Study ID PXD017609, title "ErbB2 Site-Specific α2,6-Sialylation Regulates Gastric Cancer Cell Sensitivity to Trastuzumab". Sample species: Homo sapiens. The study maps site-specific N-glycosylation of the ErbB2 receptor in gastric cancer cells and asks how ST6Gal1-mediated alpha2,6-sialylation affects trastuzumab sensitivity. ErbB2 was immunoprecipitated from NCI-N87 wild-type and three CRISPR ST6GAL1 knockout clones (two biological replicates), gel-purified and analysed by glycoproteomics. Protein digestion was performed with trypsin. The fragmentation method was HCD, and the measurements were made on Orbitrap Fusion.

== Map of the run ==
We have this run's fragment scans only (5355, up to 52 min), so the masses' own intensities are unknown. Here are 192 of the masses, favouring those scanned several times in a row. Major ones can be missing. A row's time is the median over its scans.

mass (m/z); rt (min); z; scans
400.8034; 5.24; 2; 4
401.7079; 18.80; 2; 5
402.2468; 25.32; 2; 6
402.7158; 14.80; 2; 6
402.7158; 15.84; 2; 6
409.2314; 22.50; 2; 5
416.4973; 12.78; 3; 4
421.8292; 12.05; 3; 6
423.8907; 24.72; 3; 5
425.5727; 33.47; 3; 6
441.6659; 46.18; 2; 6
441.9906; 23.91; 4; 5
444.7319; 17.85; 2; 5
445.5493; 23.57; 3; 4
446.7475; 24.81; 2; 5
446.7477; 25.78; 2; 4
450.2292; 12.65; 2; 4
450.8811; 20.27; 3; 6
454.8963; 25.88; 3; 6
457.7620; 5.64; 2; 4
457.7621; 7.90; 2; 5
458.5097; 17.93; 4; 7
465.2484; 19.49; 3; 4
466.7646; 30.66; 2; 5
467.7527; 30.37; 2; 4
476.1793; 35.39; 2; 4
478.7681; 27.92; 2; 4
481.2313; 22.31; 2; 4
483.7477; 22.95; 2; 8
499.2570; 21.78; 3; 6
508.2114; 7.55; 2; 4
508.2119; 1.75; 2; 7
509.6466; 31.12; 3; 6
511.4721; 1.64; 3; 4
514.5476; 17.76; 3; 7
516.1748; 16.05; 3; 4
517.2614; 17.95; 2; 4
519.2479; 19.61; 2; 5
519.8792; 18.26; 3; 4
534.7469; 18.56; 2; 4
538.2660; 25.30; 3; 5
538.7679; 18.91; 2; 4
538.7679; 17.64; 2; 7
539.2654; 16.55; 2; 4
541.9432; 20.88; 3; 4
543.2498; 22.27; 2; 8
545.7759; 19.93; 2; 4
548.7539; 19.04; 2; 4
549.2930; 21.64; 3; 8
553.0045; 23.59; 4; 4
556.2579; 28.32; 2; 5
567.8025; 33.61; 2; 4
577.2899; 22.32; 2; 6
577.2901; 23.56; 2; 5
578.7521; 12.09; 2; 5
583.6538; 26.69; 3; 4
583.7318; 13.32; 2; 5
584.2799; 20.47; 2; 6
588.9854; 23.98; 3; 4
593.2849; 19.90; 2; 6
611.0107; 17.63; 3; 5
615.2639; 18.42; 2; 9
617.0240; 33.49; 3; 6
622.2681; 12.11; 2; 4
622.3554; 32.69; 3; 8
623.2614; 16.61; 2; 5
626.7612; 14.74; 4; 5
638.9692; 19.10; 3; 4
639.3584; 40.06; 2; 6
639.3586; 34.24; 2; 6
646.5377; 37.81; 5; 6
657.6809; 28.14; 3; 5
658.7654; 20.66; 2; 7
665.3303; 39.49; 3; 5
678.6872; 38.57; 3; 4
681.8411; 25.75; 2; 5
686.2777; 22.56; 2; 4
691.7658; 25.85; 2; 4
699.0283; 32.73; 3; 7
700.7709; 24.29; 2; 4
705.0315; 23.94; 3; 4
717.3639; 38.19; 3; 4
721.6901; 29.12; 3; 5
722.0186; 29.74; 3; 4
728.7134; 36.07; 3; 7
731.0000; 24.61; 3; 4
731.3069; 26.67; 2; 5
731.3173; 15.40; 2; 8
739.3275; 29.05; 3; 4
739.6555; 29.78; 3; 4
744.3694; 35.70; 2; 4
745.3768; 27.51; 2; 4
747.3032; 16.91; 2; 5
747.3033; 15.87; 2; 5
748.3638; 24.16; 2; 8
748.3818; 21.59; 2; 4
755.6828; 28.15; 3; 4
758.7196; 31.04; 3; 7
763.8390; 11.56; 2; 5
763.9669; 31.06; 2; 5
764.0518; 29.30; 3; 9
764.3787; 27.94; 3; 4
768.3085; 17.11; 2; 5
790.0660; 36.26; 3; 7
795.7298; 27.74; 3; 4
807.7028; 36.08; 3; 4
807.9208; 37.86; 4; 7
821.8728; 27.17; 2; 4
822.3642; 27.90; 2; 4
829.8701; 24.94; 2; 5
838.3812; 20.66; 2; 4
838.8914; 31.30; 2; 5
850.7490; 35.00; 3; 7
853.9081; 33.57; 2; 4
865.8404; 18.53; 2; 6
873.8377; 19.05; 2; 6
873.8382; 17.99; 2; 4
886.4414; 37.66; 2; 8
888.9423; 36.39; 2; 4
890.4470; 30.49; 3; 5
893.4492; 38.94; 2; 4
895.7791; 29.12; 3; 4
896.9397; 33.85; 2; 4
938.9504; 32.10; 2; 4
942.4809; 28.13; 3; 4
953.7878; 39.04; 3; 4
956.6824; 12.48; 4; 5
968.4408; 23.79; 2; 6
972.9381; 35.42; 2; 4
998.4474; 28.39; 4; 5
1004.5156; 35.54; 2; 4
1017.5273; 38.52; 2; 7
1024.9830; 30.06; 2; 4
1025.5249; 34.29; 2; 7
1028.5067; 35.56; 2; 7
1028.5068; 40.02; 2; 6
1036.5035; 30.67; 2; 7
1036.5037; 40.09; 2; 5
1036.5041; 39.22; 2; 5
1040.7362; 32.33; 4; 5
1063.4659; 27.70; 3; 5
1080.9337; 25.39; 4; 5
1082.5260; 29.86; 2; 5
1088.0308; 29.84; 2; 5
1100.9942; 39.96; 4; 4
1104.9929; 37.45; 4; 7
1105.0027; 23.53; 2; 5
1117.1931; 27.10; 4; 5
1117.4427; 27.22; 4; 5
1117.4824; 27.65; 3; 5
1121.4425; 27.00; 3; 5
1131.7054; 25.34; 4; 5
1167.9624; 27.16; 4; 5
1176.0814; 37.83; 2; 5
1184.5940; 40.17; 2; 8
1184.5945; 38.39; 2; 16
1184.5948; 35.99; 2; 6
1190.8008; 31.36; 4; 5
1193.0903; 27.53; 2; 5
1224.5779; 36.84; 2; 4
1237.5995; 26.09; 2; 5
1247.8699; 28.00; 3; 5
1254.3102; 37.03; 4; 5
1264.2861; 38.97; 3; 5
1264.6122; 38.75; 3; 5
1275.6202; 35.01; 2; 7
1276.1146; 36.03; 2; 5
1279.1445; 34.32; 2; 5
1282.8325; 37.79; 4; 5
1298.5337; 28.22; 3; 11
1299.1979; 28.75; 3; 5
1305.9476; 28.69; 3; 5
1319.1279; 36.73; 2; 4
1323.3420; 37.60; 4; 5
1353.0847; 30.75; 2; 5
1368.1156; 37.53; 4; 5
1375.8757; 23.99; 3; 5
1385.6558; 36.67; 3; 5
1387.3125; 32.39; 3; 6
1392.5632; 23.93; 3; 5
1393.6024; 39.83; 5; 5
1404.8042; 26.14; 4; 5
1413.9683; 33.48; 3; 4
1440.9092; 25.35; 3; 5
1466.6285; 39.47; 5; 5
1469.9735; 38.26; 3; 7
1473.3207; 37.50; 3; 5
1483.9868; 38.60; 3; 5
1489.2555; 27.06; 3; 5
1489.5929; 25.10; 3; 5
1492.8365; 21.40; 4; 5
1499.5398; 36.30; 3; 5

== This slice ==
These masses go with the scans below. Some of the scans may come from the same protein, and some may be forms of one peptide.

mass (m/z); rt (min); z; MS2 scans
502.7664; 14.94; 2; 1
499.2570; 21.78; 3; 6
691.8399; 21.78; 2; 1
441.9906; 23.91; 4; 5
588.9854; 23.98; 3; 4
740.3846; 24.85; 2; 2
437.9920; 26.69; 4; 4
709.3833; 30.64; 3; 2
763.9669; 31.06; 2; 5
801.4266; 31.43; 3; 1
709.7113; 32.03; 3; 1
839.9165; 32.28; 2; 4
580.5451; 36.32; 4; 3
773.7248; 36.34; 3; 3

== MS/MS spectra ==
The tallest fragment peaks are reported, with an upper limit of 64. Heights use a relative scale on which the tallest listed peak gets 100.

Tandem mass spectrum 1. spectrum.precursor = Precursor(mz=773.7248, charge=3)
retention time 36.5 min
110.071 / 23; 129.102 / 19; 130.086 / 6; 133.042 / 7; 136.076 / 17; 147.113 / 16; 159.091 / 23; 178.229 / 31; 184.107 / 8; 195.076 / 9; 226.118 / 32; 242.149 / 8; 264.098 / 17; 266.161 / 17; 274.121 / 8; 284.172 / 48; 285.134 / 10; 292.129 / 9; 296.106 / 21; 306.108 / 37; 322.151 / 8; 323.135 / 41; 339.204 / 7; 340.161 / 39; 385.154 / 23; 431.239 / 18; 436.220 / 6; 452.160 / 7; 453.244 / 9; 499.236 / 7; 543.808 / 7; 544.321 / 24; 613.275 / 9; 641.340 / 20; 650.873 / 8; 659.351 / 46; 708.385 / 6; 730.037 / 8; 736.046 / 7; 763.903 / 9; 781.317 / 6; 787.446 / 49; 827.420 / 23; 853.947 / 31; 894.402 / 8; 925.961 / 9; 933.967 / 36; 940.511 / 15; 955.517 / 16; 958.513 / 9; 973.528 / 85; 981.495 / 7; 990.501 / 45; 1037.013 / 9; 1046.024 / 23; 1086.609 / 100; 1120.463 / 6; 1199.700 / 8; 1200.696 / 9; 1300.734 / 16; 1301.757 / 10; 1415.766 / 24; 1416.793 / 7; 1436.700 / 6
Possible sequences:
#1 NPQLC(cam)YQDTILWKDIFHK, almost certain, 99%
Labelled peaks:
147.113  y1 +K
284.172  y2 +H
431.239  y3 +F
544.321  y4 +I
659.351  y5 +D
787.446  y6 +K
973.528  y7 +W
1086.609  y8 +L
543.808  y8^2
1199.700  y9 +I
1300.734  y10 +T
650.873  y10^2
1415.766  y11 +D
708.385  y11^2
853.947  y13^2 +YQ
933.967  y14^2 +C(cam)
990.501  y15^2 +L
340.161  b3 +NPQ
453.244  b4 +L
613.275  b5 +C(cam)
1120.463  b9
129.102  y1-H2O
130.086  y1-NH3
266.161  y2-H2O
641.340  y5-H2O
955.517  y7-H2O
763.903  y12-NH3^2
981.495  y15-H2O^2
1046.024  y16-NH3^2
195.076  b2-NH3
322.151  b3-H2O
323.135  b3-NH3
436.220  b4-NH3
184.107  a2
226.118  int. PQ
242.149  int. QL
274.121  int. LC(cam)
285.134  int. FH
292.129  int. YQ
339.204  int. PQL
452.160  int. C(cam)YQ
499.236  int. PQLC(cam)
110.071  immonium H
133.042  immonium C(cam)
136.076  immonium Y
159.091  immonium W
1200.696  y9+i

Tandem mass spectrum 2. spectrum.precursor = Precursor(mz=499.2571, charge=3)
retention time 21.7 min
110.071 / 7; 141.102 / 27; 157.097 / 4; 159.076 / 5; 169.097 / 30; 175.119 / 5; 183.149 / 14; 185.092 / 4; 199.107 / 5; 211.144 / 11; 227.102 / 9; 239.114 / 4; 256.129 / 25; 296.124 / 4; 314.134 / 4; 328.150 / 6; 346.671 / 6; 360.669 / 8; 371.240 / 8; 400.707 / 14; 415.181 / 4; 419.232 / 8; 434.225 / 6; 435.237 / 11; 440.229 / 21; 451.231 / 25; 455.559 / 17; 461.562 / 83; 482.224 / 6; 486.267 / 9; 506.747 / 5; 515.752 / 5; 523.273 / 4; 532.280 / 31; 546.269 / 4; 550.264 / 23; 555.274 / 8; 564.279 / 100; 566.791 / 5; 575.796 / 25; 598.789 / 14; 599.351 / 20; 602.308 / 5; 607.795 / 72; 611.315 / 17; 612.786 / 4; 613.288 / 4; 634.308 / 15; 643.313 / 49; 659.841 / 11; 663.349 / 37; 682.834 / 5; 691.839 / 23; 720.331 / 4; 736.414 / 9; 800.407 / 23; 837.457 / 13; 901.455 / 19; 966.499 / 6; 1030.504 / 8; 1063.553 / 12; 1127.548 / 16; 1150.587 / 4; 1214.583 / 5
Possible sequences:
#1 LPASPETHLDM(ox)LR, almost certain, 99%
Labelled peaks:
175.119  y1 +R
435.237  y3 +M(ox)L
550.264  y4 +D
663.349  y5 +L
800.407  y6 +H
400.707  y6^2
901.455  y7 +T
451.231  y7^2
1030.504  y8 +E
515.752  y8^2
1127.548  y9 +P
564.279  y9^2
1214.583  y10 +S
607.795  y10^2
643.313  y11^2 +A
691.839  y12^2 +P
461.562  y12^3
211.144  b2 +LP
371.240  y3-CH4SO
486.267  y4-CH4SO
599.351  y5-CH4SO
736.414  y6-CH4SO
837.457  y7-CH4SO
419.232  y7-CH4SO^2
966.499  y8-CH4SO
506.747  y8-H2O^2
1063.553  y9-CH4SO
532.280  y9-CH4SO^2
555.274  y9-H2O^2
1150.587  y10-CH4SO
575.796  y10-CH4SO^2
598.789  y10-H2O^2
611.315  y11-CH4SO^2
634.308  y11-H2O^2
659.841  y12-CH4SO^2
682.834  y12-H2O^2
183.149  a2
141.102  int. PA-CO
157.097  int. SP-CO
159.076  int. AS
169.097  int. PA
185.092  int. SP
199.107  int. PE-CO
227.102  int. PE
239.114  int. TH
256.129  int. PAS
296.124  int. SPE-H2O
314.134  int. SPE
328.150  int. PET
415.181  int. SPET
482.224  int. PASPE
110.071  immonium H

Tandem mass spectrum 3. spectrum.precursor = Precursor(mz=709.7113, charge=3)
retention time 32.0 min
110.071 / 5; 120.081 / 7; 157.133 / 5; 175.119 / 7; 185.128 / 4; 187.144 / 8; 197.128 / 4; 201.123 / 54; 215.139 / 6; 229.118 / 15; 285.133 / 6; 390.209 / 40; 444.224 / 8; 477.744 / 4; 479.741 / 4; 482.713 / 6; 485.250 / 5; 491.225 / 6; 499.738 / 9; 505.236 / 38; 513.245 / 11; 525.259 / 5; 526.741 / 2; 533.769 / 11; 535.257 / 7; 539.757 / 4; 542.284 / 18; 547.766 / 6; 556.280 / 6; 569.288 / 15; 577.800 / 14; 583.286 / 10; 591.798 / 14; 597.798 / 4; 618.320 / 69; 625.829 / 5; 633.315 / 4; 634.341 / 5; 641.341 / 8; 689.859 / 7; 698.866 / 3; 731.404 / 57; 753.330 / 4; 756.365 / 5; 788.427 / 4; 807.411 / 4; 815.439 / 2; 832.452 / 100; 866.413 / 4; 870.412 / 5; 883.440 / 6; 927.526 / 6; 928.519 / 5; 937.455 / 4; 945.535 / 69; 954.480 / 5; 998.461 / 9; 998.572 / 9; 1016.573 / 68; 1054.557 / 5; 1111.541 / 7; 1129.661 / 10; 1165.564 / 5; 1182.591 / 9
Possible sequences:
#1 DIFHKN(deam)NQLALTLIDTNR, highly likely, 85%
#2 DIFHKNN(deam)QLALTLIDTNR, less likely, 10%
Labelled peaks, taking the likeliest candidate:
175.119  y1 +R
390.209  y3 +TN
505.236  y4 +D
618.320  y5 +I
731.404  y6 +L
832.452  y7 +T
945.535  y8 +L
1016.573  y9 +A
1129.661  y10 +L
229.118  b2 +DI
513.245  b4 +FH
641.341  b5 +K
756.365  b6 +N(deam)
870.412  b7 +N
998.461  b8 +Q
499.738  b8^2
556.280  b9^2 +L
1182.591  b10 +A
591.798  b10^2
698.866  b12^2 +LT
927.526  y8-H2O
491.225  b8-NH3^2
547.766  b9-NH3^2
1165.564  b10-NH3
583.286  b10-NH3^2
689.859  b12-H2O^2
201.123  a2
485.250  a4
157.133  int. LA-CO
185.128  int. LA
187.144  int. LT-CO
197.128  int. LT-H2O
215.139  int. LT
285.133  int. FH
110.071  immonium H
120.081  immonium F

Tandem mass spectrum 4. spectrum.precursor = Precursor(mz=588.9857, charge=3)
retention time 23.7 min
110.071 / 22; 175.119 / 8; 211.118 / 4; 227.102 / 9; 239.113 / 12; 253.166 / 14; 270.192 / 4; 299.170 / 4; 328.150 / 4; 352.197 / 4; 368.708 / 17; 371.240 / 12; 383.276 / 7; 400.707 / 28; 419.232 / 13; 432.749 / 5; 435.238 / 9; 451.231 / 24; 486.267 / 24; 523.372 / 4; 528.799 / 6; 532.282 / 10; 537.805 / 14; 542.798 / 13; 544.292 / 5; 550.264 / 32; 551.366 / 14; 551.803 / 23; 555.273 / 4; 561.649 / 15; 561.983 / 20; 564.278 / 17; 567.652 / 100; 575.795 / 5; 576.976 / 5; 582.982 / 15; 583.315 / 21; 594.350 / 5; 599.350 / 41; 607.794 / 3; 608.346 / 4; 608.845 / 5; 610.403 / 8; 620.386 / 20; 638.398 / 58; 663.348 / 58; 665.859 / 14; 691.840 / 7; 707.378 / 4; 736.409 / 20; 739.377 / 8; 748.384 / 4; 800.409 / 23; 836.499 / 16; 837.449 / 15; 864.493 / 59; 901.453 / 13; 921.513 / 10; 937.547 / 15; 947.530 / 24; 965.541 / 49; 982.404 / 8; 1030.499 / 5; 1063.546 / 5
Compared with scan 2, the neutral mass is about 269.19 Da heavier. Shared peaks include that scan's y6, y6^2, y7, y7^2, y8, y9^2, y10^2 and y12^2.
Possible sequences:
#1 LRLPASPETHLDM(ox)LR, almost certain, 99%
Labelled peaks:
175.119  y1 +R
435.238  y3 +M(ox)L
550.264  y4 +D
663.348  y5 +L
800.409  y6 +H
400.707  y6^2
901.453  y7 +T
451.231  y7^2
1030.499  y8 +E
564.278  y9^2 +P
607.794  y10^2 +S
691.840  y12^2 +PA
748.384  y13^2 +L
270.192  b2 +LR
383.276  b3 +L
551.366  b5 +PA
638.398  b6 +S
864.493  b8 +PE
432.749  b8^2
965.541  b9 +T
551.803  b10^2 +H
608.346  b11^2 +L
665.859  b12^2 +D
739.377  b13^2 +M(ox)
371.240  y3-CH4SO
486.267  y4-CH4SO
599.350  y5-CH4SO
736.409  y6-CH4SO
368.708  y6-CH4SO^2
419.232  y7-CH4SO^2
1063.546  y9-CH4SO
532.282  y9-CH4SO^2
555.273  y9-H2O^2
575.795  y10-CH4SO^2
253.166  b2-NH3
620.386  b6-H2O
947.530  b9-H2O
542.798  b10-H2O^2
523.372  a5
610.403  a6
836.499  a8
937.547  a9
567.652  prec-CH4SO^3
582.982  prec-H2O^3
583.315  prec-NH3^3
211.118  int. TH-CO
227.102  int. PE
239.113  int. TH
328.150  int. PET
352.197  int. THL
110.071  immonium H
608.845  b11^2+i

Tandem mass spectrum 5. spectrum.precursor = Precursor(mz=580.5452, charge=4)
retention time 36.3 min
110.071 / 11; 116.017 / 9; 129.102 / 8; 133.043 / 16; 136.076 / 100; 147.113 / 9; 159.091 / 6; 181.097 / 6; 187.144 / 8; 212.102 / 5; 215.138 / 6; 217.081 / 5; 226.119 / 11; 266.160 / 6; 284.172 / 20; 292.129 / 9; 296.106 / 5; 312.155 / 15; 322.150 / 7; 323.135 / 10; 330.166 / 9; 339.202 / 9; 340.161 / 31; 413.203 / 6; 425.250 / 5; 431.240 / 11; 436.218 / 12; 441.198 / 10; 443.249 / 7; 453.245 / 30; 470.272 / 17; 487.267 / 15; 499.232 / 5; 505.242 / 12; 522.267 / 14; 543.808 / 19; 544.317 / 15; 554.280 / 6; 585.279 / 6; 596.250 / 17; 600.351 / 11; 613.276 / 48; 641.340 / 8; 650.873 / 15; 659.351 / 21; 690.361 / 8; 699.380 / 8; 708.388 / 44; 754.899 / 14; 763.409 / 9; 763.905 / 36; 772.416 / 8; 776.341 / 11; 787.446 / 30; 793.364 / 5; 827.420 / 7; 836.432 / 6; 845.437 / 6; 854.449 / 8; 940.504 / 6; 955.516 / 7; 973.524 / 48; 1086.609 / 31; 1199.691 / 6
The same neutral mass as scan 1, in a different charge state and at about the same time. Recurring here: that scan's y5, y6, y7, y8, y8^2, y9, y10^2 and y11^2.
Possible sequences:
#1 NPQLC(cam)YQDTILWKDIFHK, almost certain, 99%
Labelled peaks:
147.113  y1 +K
284.172  y2 +H
431.240  y3 +F
659.351  y5 +DI
787.446  y6 +K
973.524  y7 +W
487.267  y7^2
1086.609  y8 +L
543.808  y8^2
1199.691  y9 +I
600.351  y9^2
650.873  y10^2 +T
708.388  y11^2 +D
772.416  y12^2 +Q
212.102  b2 +NP
340.161  b3 +Q
453.245  b4 +L
613.276  b5 +C(cam)
776.341  b6 +Y
129.102  y1-H2O
266.160  y2-H2O
641.340  y5-H2O
955.516  y7-H2O
699.380  y11-H2O^2
763.409  y12-H2O^2
763.905  y12-NH3^2
845.437  y13-NH3^2
322.150  b3-H2O
323.135  b3-NH3
436.218  b4-NH3
596.250  b5-NH3
425.250  a4
585.279  a5
187.144  int. TI-CO
215.138  int. TI
217.081  int. DT
226.119  int. PQ
292.129  int. YQ
312.155  int. DTI-H2O
330.166  int. DTI
339.202  int. PQL
443.249  int. DTIL
499.232  int. PQLC(cam)
110.071  immonium H
133.043  immonium C(cam)
136.076  immonium Y
159.091  immonium W

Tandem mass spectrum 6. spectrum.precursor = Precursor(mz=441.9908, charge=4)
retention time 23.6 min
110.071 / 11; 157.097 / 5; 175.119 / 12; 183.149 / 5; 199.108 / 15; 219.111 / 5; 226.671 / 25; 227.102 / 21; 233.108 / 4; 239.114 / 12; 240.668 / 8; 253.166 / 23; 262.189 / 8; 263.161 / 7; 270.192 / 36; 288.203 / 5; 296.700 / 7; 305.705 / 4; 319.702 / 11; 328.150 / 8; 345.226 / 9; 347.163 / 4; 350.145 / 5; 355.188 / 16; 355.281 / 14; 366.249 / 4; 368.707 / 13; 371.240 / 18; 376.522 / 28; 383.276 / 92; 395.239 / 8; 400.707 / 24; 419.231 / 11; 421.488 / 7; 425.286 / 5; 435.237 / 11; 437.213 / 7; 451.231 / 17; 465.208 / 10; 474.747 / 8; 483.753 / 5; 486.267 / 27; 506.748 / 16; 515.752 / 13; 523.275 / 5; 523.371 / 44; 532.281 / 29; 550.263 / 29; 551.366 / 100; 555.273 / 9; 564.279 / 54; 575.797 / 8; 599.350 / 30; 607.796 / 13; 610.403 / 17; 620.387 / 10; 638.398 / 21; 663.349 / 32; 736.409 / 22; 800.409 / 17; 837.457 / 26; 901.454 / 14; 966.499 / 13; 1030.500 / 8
The same neutral mass as scan 4, at another charge and at about the same time. The peaks in common include scan 4's y5, y6, y6^2, y7, y7^2, y8, y9^2 and y10^2.
Possible sequences:
#1 LRLPASPETHLDM(ox)LR, almost certain, 99%
Labelled peaks:
175.119  y1 +R
288.203  y2 +L
435.237  y3 +M(ox)
550.263  y4 +D
663.349  y5 +L
800.409  y6 +H
400.707  y6^2
901.454  y7 +T
451.231  y7^2
1030.500  y8 +E
515.752  y8^2
564.279  y9^2 +P
376.522  y9^3
607.796  y10^2 +S
270.192  b2 +LR
383.276  b3 +L
240.668  b4^2 +P
551.366  b5 +A
638.398  b6 +S
319.702  b6^2
371.240  y3-CH4SO
486.267  y4-CH4SO
599.350  y5-CH4SO
736.409  y6-CH4SO
368.707  y6-CH4SO^2
837.457  y7-CH4SO
419.231  y7-CH4SO^2
966.499  y8-CH4SO
483.753  y8-CH4SO^2
506.748  y8-H2O^2
532.281  y9-CH4SO^2
555.273  y9-H2O^2
575.797  y10-CH4SO^2
253.166  b2-NH3
366.249  b3-NH3
620.387  b6-H2O
355.281  a3
523.371  a5
610.403  a6
199.108  int. PE-CO
227.102  int. PE
239.114  int. TH
328.150  int. PET
465.208  int. PETH
110.071  immonium H

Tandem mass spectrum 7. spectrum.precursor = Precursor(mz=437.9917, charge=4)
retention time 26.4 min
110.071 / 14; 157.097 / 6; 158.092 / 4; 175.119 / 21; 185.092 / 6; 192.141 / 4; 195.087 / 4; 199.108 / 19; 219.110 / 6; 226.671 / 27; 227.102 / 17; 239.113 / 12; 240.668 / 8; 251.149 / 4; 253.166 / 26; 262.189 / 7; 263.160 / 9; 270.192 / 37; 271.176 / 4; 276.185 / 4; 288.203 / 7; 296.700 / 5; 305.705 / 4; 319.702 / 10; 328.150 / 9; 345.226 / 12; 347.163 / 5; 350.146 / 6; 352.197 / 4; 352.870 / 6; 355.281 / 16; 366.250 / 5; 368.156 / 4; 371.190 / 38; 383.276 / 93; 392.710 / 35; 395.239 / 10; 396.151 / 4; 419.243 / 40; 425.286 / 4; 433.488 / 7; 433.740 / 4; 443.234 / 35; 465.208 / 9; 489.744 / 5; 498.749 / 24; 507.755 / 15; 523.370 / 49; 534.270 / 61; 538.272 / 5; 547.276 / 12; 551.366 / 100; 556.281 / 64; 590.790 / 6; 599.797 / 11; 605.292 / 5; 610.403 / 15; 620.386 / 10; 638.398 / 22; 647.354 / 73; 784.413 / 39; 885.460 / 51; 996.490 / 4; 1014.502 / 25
Relative to scan 6, the neutral mass is about 16.00 Da lighter. Recurring here: scan 6's b2, b3, b4^2, b5, b6, b6^2, y1 and y2. Shifted by that mass, divided by the ion's charge: that scan's y3 to 419.243, y4 to 534.270, y5 to 647.354, y6 to 784.413, y6^2 to 392.710.
Possible sequences:
#1 LRLPASPETHLDMLR, almost certain, 99%
Labelled peaks:
175.119  y1 +R
288.203  y2 +L
419.243  y3 +M
534.270  y4 +D
647.354  y5 +L
784.413  y6 +H
392.710  y6^2
885.460  y7 +T
443.234  y7^2
1014.502  y8 +E
507.755  y8^2
556.281  y9^2 +P
371.190  y9^3
599.797  y10^2 +S
270.192  b2 +LR
383.276  b3 +L
192.141  b3^2
240.668  b4^2 +P
551.366  b5 +A
276.185  b5^2
638.398  b6 +S
319.702  b6^2
158.092  y1-NH3
271.176  y2-NH3
996.490  y8-H2O
498.749  y8-H2O^2
547.276  y9-H2O^2
590.790  y10-H2O^2
253.166  b2-NH3
366.250  b3-NH3
620.386  b6-H2O
355.281  a3
523.370  a5
610.403  a6
433.488  prec-H2O^4
157.097  int. SP-CO
185.092  int. SP
199.108  int. PE-CO
227.102  int. PE
239.113  int. TH
251.149  int. HL
328.150  int. PET
350.146  int. ETH-H2O
352.197  int. THL
368.156  int. ETH
465.208  int. PETH
110.071  immonium H
433.740  prec-H2O^4+i

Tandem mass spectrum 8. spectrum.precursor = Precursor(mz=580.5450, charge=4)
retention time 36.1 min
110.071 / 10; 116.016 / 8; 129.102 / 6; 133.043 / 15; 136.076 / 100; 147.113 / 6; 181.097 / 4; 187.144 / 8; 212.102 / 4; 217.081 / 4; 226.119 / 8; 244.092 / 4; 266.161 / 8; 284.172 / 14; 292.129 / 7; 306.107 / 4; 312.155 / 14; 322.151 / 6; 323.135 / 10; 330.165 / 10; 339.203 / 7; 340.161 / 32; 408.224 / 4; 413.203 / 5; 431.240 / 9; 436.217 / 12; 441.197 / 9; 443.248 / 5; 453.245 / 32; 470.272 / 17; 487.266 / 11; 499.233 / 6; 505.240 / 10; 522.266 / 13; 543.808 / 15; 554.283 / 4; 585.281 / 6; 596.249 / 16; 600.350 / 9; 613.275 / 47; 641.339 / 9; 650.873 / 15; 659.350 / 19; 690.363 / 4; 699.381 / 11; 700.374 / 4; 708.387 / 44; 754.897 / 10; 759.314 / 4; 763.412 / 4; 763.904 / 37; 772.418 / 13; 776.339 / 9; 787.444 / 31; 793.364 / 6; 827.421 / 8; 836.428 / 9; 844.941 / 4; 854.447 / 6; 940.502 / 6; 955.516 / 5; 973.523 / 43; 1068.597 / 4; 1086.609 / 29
Same precursor as scan 5 and at about the same time. The peaks in common include scan 5's y7, y7^2, y8, y8^2, y9^2, y10^2, y11^2 and y12^2.
Possible sequences:
#1 NPQLC(cam)YQDTILWKDIFHK, almost certain, 99%
Labelled peaks:
147.113  y1 +K
284.172  y2 +H
431.240  y3 +F
659.350  y5 +DI
787.444  y6 +K
973.523  y7 +W
487.266  y7^2
1086.609  y8 +L
543.808  y8^2
600.350  y9^2 +I
650.873  y10^2 +T
708.387  y11^2 +D
772.418  y12^2 +Q
212.102  b2 +NP
340.161  b3 +Q
453.245  b4 +L
613.275  b5 +C(cam)
776.339  b6 +Y
129.102  y1-H2O
266.161  y2-H2O
641.339  y5-H2O
955.516  y7-H2O
1068.597  y8-H2O
699.381  y11-H2O^2
763.412  y12-H2O^2
763.904  y12-NH3^2
844.941  y13-H2O^2
322.151  b3-H2O
323.135  b3-NH3
436.217  b4-NH3
596.249  b5-NH3
759.314  b6-NH3
585.281  a5
217.081  int. DT
226.119  int. PQ
244.092  int. QD
292.129  int. YQ
312.155  int. DTI-H2O
330.165  int. DTI
339.203  int. PQL
443.248  int. DTIL
499.233  int. PQLC(cam)
110.071  immonium H
133.043  immonium C(cam)
136.076  immonium Y

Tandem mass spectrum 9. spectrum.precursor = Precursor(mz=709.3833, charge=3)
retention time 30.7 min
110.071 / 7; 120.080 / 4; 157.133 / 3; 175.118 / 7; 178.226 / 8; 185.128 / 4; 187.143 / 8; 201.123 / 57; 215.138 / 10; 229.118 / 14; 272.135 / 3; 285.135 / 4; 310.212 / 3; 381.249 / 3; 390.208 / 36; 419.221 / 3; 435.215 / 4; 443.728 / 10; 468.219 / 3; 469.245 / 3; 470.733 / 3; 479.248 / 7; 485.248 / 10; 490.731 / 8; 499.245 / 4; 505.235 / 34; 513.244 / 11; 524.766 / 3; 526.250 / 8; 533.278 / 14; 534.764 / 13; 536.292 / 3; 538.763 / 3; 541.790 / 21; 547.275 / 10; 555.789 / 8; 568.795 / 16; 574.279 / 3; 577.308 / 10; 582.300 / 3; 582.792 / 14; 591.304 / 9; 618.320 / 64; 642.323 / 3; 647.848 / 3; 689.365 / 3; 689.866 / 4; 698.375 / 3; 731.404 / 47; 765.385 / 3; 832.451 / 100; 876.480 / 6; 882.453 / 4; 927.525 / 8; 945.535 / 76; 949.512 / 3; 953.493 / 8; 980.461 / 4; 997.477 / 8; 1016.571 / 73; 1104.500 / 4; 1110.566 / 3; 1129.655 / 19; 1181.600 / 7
Relative to scan 3, this peptide measures about 0.98 Da lighter. The peaks in common include scan 3's y3, y4, y5, y6, y7, y8, y9 and y10. Shifted by that mass, divided by the ion's charge: scan 3's b8 to 997.477, b8^2 to 499.245, b9^2 to 555.789, b10 to 1181.600, b10^2 to 591.304.
Possible sequences:
#1 DIFHKNNQLALTLIDTNR, almost certain, 99%
Labelled peaks:
175.118  y1 +R
390.208  y3 +TN
505.235  y4 +D
618.320  y5 +I
731.404  y6 +L
832.451  y7 +T
945.535  y8 +L
1016.571  y9 +A
1129.655  y10 +L
949.512  y16^2
229.118  b2 +DI
513.244  b4 +FH
435.215  b7^2 +KNN
997.477  b8 +Q
499.245  b8^2
1110.566  b9 +L
555.789  b9^2
1181.600  b10 +A
591.304  b10^2
647.848  b11^2 +L
698.375  b12^2 +T
272.135  y2-NH3
927.525  y8-H2O
980.461  b8-NH3
490.731  b8-NH3^2
547.275  b9-NH3^2
582.300  b10-H2O^2
582.792  b10-NH3^2
689.365  b12-H2O^2
201.123  a2
485.248  a4
157.133  int. LA-CO
185.128  int. LA
187.143  int. LT-CO
215.138  int. LT
285.135  int. FH
110.071  immonium H
120.080  immonium F
689.866  b12-H2O^2+i

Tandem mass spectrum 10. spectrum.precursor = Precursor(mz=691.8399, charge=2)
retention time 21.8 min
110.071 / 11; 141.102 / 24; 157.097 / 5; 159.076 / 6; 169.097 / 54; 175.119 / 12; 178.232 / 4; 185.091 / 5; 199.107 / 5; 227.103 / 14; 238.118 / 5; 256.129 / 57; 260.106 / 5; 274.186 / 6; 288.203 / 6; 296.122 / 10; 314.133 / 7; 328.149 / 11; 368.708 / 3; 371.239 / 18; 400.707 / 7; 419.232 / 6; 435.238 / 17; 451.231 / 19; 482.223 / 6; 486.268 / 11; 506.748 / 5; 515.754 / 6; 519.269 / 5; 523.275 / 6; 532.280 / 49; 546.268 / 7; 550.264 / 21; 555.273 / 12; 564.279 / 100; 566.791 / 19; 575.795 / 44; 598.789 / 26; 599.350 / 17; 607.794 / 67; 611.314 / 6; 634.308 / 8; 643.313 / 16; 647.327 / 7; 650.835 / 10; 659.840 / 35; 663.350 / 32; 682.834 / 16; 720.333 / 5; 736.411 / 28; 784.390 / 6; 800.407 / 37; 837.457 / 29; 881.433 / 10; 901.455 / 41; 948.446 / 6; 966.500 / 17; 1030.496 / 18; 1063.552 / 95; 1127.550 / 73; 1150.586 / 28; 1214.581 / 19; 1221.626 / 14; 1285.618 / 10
Relative to scan 2, this peptide measures about 113.08 Da lighter. Recurring here: that scan's y7^2, y8, y8^2, y9, y9^2, y10, y10^2 and y11^2.
Possible sequences:
#1 PASPETHLDM(ox)LR, almost certain, 99%
Labelled peaks:
175.119  y1 +R
288.203  y2 +L
435.238  y3 +M(ox)
550.264  y4 +D
663.350  y5 +L
800.407  y6 +H
400.707  y6^2
901.455  y7 +T
451.231  y7^2
1030.496  y8 +E
515.754  y8^2
1127.550  y9 +P
564.279  y9^2
1214.581  y10 +S
607.794  y10^2
1285.618  y11 +A
643.313  y11^2
169.097  b2 +PA
256.129  b3 +S
482.223  b5 +PE
720.333  b7 +TH
948.446  b9 +LD
371.239  y3-CH4SO
486.268  y4-CH4SO
599.350  y5-CH4SO
736.411  y6-CH4SO
368.708  y6-CH4SO^2
837.457  y7-CH4SO
419.232  y7-CH4SO^2
966.500  y8-CH4SO
506.748  y8-H2O^2
1063.552  y9-CH4SO
532.280  y9-CH4SO^2
555.273  y9-H2O^2
1150.586  y10-CH4SO
575.795  y10-CH4SO^2
598.789  y10-H2O^2
1221.626  y11-CH4SO
611.314  y11-CH4SO^2
634.308  y11-H2O^2
238.118  b3-H2O
141.102  a2
659.840  prec-CH4SO^2
682.834  prec-H2O^2
157.097  int. SP-CO
159.076  int. AS
185.091  int. SP
199.107  int. PE-CO
227.103  int. PE
296.122  int. SPE-H2O
314.133  int. SPE
328.149  int. PET
110.071  immonium H

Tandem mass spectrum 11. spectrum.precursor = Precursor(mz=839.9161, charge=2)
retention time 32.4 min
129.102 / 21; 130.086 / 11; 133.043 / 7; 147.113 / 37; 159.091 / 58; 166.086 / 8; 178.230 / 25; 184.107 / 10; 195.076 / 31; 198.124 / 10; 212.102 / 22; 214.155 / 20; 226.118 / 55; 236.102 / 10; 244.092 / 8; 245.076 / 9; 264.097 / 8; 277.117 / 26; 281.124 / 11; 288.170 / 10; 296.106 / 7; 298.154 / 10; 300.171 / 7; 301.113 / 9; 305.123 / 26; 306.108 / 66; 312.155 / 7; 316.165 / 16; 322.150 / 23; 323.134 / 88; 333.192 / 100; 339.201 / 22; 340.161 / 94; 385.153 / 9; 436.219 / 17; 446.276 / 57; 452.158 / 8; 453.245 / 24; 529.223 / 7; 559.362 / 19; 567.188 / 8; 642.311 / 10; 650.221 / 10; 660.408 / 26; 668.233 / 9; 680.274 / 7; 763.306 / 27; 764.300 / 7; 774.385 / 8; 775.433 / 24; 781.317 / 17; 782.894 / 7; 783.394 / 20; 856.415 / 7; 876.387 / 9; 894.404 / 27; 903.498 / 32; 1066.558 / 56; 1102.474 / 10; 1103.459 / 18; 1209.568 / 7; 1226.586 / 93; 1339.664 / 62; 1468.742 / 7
Relative to scan 8, the neutral mass is about 640.33 Da lighter. Shared peaks include scan 8's b2, b3, b4 and y1. Shifted by that mass: that scan's y7 to 333.192 (y2 here), y8 to 446.276 (y3 here).
Possible sequences:
#1 NPQLC(cam)YQDTILWK, almost certain, 99%
Labelled peaks:
147.113  y1 +K
333.192  y2 +W
446.276  y3 +L
559.362  y4 +I
660.408  y5 +T
775.433  y6 +D
903.498  y7 +Q
1066.558  y8 +Y
1226.586  y9 +C(cam)
1339.664  y10 +L
782.894  y12^2 +PQ
212.102  b2 +NP
340.161  b3 +Q
453.245  b4 +L
129.102  y1-H2O
130.086  y1-NH3
316.165  y2-NH3
1209.568  y9-NH3
774.385  y12-NH3^2
195.076  b2-NH3
322.150  b3-H2O
323.134  b3-NH3
436.219  b4-NH3
184.107  a2
198.124  int. PQ-CO
226.118  int. PQ
244.092  int. QD
300.171  int. LW
339.201  int. PQL
452.158  int. C(cam)YQ
567.188  int. C(cam)YQD
133.043  immonium C(cam)
159.091  immonium W

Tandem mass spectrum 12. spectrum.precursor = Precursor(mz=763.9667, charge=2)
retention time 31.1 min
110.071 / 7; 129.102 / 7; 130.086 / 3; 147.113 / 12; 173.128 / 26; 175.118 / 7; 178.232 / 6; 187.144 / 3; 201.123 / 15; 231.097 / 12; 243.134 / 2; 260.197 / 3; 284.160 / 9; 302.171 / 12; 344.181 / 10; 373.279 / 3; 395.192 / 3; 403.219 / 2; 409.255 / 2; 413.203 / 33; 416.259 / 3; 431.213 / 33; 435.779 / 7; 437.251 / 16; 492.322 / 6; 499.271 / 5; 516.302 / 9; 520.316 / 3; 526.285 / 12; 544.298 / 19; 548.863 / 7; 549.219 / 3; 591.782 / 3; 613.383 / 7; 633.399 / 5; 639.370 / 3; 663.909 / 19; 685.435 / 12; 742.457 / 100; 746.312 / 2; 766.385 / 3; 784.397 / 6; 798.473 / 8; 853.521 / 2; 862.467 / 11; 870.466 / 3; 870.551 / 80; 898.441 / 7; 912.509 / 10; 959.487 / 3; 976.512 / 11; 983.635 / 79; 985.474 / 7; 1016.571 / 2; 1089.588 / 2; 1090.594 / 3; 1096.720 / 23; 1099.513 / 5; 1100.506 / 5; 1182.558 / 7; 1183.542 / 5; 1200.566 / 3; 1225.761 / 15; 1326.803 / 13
Possible sequences:
#1 SLTEILKGGVLIQR, almost certain, 99%
Labelled peaks:
175.118  y1 +R
416.259  y3 +IQ
685.435  y6 +GVL
742.457  y7 +G
870.551  y8 +K
435.779  y8^2
983.635  y9 +L
492.322  y9^2
1096.720  y10 +I
548.863  y10^2
1225.761  y11 +E
613.383  y11^2
1326.803  y12 +T
663.909  y12^2
201.123  b2 +SL
302.171  b3 +T
431.213  b4 +E
544.298  b5 +I
853.521  y8-NH3
284.160  b3-H2O
413.203  b4-H2O
526.285  b5-H2O
639.370  b6-H2O
173.128  a2
403.219  a4
516.302  a5
231.097  int. TE
243.134  int. EI
344.181  int. LTE

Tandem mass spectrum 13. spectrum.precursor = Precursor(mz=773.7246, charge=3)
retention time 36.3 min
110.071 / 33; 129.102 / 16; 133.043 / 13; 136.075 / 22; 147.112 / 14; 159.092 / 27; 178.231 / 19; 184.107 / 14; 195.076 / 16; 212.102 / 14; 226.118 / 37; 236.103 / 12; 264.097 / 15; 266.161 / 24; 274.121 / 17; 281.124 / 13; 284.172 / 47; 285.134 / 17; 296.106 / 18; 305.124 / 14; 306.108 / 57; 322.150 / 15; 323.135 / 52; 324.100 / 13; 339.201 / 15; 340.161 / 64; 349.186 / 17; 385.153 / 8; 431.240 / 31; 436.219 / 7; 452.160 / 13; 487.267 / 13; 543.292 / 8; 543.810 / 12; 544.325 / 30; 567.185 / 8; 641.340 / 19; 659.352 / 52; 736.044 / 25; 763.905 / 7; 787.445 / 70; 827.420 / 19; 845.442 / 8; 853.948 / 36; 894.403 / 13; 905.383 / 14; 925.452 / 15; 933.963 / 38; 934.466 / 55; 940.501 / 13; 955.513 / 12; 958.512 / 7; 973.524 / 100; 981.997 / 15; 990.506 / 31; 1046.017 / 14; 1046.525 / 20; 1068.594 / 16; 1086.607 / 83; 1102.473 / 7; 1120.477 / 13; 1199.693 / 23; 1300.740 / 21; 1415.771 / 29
Same neutral mass as scan 5, in a different charge state and at about the same time. Recurring here: scan 5's y3, y5, y6, y7, y7^2, y8, y8^2 and y9.
Possible sequences:
#1 NPQLC(cam)YQDTILWKDIFHK, almost certain, 99%
Labelled peaks:
147.112  y1 +K
284.172  y2 +H
431.240  y3 +F
544.325  y4 +I
659.352  y5 +D
787.445  y6 +K
973.524  y7 +W
487.267  y7^2
1086.607  y8 +L
543.810  y8^2
1199.693  y9 +I
1300.740  y10 +T
1415.771  y11 +D
853.948  y13^2 +YQ
933.963  y14^2 +C(cam)
990.506  y15^2 +L
212.102  b2 +NP
340.161  b3 +Q
1120.477  b9
129.102  y1-H2O
266.161  y2-H2O
641.340  y5-H2O
955.513  y7-H2O
1068.594  y8-H2O
763.905  y12-NH3^2
845.442  y13-NH3^2
925.452  y14-NH3^2
981.997  y15-NH3^2
1046.017  y16-NH3^2
195.076  b2-NH3
322.150  b3-H2O
323.135  b3-NH3
436.219  b4-NH3
184.107  a2
226.118  int. PQ
274.121  int. LC(cam)
285.134  int. FH
296.106  int. C(cam)Y-CO
324.100  int. C(cam)Y
339.201  int. PQL
452.160  int. C(cam)YQ
543.292  int. LWKD
567.185  int. C(cam)YQD
110.071  immonium H
133.043  immonium C(cam)
136.075  immonium Y
159.092  immonium W
934.466  y14^2+i
1046.525  y16-NH3^2+i

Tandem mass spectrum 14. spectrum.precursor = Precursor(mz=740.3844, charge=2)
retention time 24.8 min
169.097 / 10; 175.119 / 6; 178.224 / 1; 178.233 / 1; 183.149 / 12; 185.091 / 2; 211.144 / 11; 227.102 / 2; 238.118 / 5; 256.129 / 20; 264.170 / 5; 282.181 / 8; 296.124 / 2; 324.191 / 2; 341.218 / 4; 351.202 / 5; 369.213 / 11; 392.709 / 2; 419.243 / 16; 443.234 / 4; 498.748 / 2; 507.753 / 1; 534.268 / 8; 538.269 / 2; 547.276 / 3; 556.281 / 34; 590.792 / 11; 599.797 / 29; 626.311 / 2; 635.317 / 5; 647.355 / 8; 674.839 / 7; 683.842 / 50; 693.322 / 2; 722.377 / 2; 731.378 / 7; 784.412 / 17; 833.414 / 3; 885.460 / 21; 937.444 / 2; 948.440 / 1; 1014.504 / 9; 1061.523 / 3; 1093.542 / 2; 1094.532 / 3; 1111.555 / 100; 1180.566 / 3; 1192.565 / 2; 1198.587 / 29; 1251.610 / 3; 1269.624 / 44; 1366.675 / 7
Against scan 2, this peptide measures about 16.00 Da lighter. Recurring here: scan 2's b2 and y1. Shifted by that mass, divided by the ion's charge: that scan's y3 to 419.243, y4 to 534.268, y5 to 647.355, y6 to 784.412, y6^2 to 392.709.
Possible sequences:
#1 LPASPETHLDMLR, almost certain, 99%
Labelled peaks:
175.119  y1 +R
419.243  y3 +ML
534.268  y4 +D
647.355  y5 +L
784.412  y6 +H
392.709  y6^2
885.460  y7 +T
443.234  y7^2
1014.504  y8 +E
507.753  y8^2
1111.555  y9 +P
556.281  y9^2
1198.587  y10 +S
599.797  y10^2
1269.624  y11 +A
635.317  y11^2
1366.675  y12 +P
683.842  y12^2
211.144  b2 +LP
282.181  b3 +A
369.213  b4 +S
833.414  b8
1061.523  b10 +LD
1192.565  b11 +M
498.748  y8-H2O^2
1093.542  y9-H2O
1094.532  y9-NH3
547.276  y9-H2O^2
1180.566  y10-H2O
590.792  y10-H2O^2
1251.610  y11-H2O
626.311  y11-H2O^2
674.839  y12-H2O^2
264.170  b3-H2O
351.202  b4-H2O
183.149  a2
341.218  a4
731.378  prec-H2O^2
169.097  int. PA
185.091  int. SP
227.102  int. PE
238.118  int. PAS-H2O
256.129  int. PAS
693.322  int. PETHLD

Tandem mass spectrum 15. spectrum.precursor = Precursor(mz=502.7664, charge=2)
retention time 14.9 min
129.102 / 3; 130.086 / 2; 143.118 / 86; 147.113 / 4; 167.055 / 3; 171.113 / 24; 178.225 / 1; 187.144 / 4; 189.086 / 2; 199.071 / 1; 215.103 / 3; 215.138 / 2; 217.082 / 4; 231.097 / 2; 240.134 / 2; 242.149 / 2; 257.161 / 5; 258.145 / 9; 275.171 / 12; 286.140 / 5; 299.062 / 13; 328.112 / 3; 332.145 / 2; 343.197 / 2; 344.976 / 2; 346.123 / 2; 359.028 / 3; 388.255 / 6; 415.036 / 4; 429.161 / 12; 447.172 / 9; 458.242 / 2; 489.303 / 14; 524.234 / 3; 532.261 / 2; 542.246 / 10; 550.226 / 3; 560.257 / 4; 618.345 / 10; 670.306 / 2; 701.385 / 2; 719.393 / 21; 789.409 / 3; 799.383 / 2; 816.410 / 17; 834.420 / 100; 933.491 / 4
Possible sequences:
#1 AVDTETLQK, almost certain, 99%
Labelled peaks:
147.113  y1 +K
275.171  y2 +Q
388.255  y3 +L
489.303  y4 +T
618.345  y5 +E
719.393  y6 +T
834.420  y7 +D
933.491  y8 +V
171.113  b2 +AV
286.140  b3 +D
129.102  y1-H2O
130.086  y1-NH3
257.161  y2-H2O
701.385  y6-H2O
816.410  y7-H2O
458.242  y8-H2O^2
143.118  a2
258.145  a3
187.144  int. TL-CO
189.086  int. DT-CO
199.071  int. DT-H2O
215.103  int. VD
215.138  int. TL
217.082  int. DT
231.097  int. TE
242.149  int. LQ
328.112  int. DTE-H2O
332.145  int. TET
343.197  int. TLQ
346.123  int. DTE
447.172  int. DTET

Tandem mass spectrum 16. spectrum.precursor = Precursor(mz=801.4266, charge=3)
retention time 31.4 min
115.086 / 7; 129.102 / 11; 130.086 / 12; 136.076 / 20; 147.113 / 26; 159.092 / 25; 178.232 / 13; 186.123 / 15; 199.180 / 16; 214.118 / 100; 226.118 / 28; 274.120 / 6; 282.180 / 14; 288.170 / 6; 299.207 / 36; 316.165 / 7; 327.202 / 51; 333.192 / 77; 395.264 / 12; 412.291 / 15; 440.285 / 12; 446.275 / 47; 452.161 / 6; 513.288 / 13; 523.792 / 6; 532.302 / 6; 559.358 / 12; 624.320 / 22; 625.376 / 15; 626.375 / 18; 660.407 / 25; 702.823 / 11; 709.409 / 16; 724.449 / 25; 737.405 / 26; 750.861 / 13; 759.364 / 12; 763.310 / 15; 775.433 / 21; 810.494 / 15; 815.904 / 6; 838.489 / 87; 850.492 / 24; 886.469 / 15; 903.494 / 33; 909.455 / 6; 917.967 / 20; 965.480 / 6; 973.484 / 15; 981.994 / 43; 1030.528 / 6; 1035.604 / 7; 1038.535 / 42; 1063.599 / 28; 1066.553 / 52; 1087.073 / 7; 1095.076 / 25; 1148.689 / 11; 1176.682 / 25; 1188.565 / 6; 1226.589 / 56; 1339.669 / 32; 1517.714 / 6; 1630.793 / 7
Against scan 11, the neutral mass is about 723.44 Da heavier. Recurring here: that scan's y3, y4, y5, y6, y7, y8, y9 and y10. Moved by the same mass: scan 11's b3 to 1063.599 (b10 here), b4 to 1176.682 (b11 here).
Possible sequences:
#1 GGVLIQRNPQLC(cam)YQDTILWK, almost certain, 99%
Labelled peaks:
147.113  y1 +K
333.192  y2 +W
446.275  y3 +L
559.358  y4 +I
660.407  y5 +T
775.433  y6 +D
903.494  y7 +Q
1066.553  y8 +Y
1226.589  y9 +C(cam)
1339.669  y10 +L
917.967  y14^2
981.994  y15^2 +Q
1038.535  y16^2 +I
1095.076  y17^2 +L
214.118  b3 +GGV
327.202  b4 +L
440.285  b5 +I
724.449  b7 +QR
838.489  b8 +N
1063.599  b10 +PQ
532.302  b10^2
1176.682  b11 +L
129.102  y1-H2O
130.086  y1-NH3
316.165  y2-NH3
886.469  y7-NH3
909.455  y14-NH3^2
973.484  y15-NH3^2
523.792  b10-NH3^2
186.123  a3
299.207  a4
412.291  a5
810.494  a8
1035.604  a10
1148.689  a11
226.118  int. PQ
274.120  int. LC(cam)
452.161  int. C(cam)YQ
136.076  immonium Y
159.092  immonium W

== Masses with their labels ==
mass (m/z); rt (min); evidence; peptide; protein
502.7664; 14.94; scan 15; AVDTETLQK; DDX60
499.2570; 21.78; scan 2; LPASPETHLDM(ox)LR; ERBB2
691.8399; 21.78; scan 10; PASPETHLDM(ox)LR; ERBB2
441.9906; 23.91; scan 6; LRLPASPETHLDM(ox)LR; ERBB2
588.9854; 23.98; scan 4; LRLPASPETHLDM(ox)LR; ERBB2
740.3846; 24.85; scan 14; LPASPETHLDMLR; ERBB2
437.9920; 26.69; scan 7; LRLPASPETHLDMLR; ERBB2
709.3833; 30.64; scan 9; DIFHKNNQLALTLIDTNR; ERBB2
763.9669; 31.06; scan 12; SLTEILKGGVLIQR; ERBB2
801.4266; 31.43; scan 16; GGVLIQRNPQLC(cam)YQDTILWK; ERBB2
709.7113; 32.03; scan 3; DIFHKN(deam)NQLALTLIDTNR (site uncertain); ERBB2
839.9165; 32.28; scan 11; NPQLC(cam)YQDTILWK; ERBB2
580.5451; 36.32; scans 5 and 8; NPQLC(cam)YQDTILWKDIFHK; ERBB2
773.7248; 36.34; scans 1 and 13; NPQLC(cam)YQDTILWKDIFHK; ERBB2

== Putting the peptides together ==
- Scans 1, 2, 3, 4, 5, 6, 7, 8, 9, 10, 11, 12, 13, 14 and 16: 8 peptides of Receptor tyrosine-protein kinase erbB-2 (ERBB2, P04626). These scans cover residues 33-47 and 144-188 of its 1255 residues.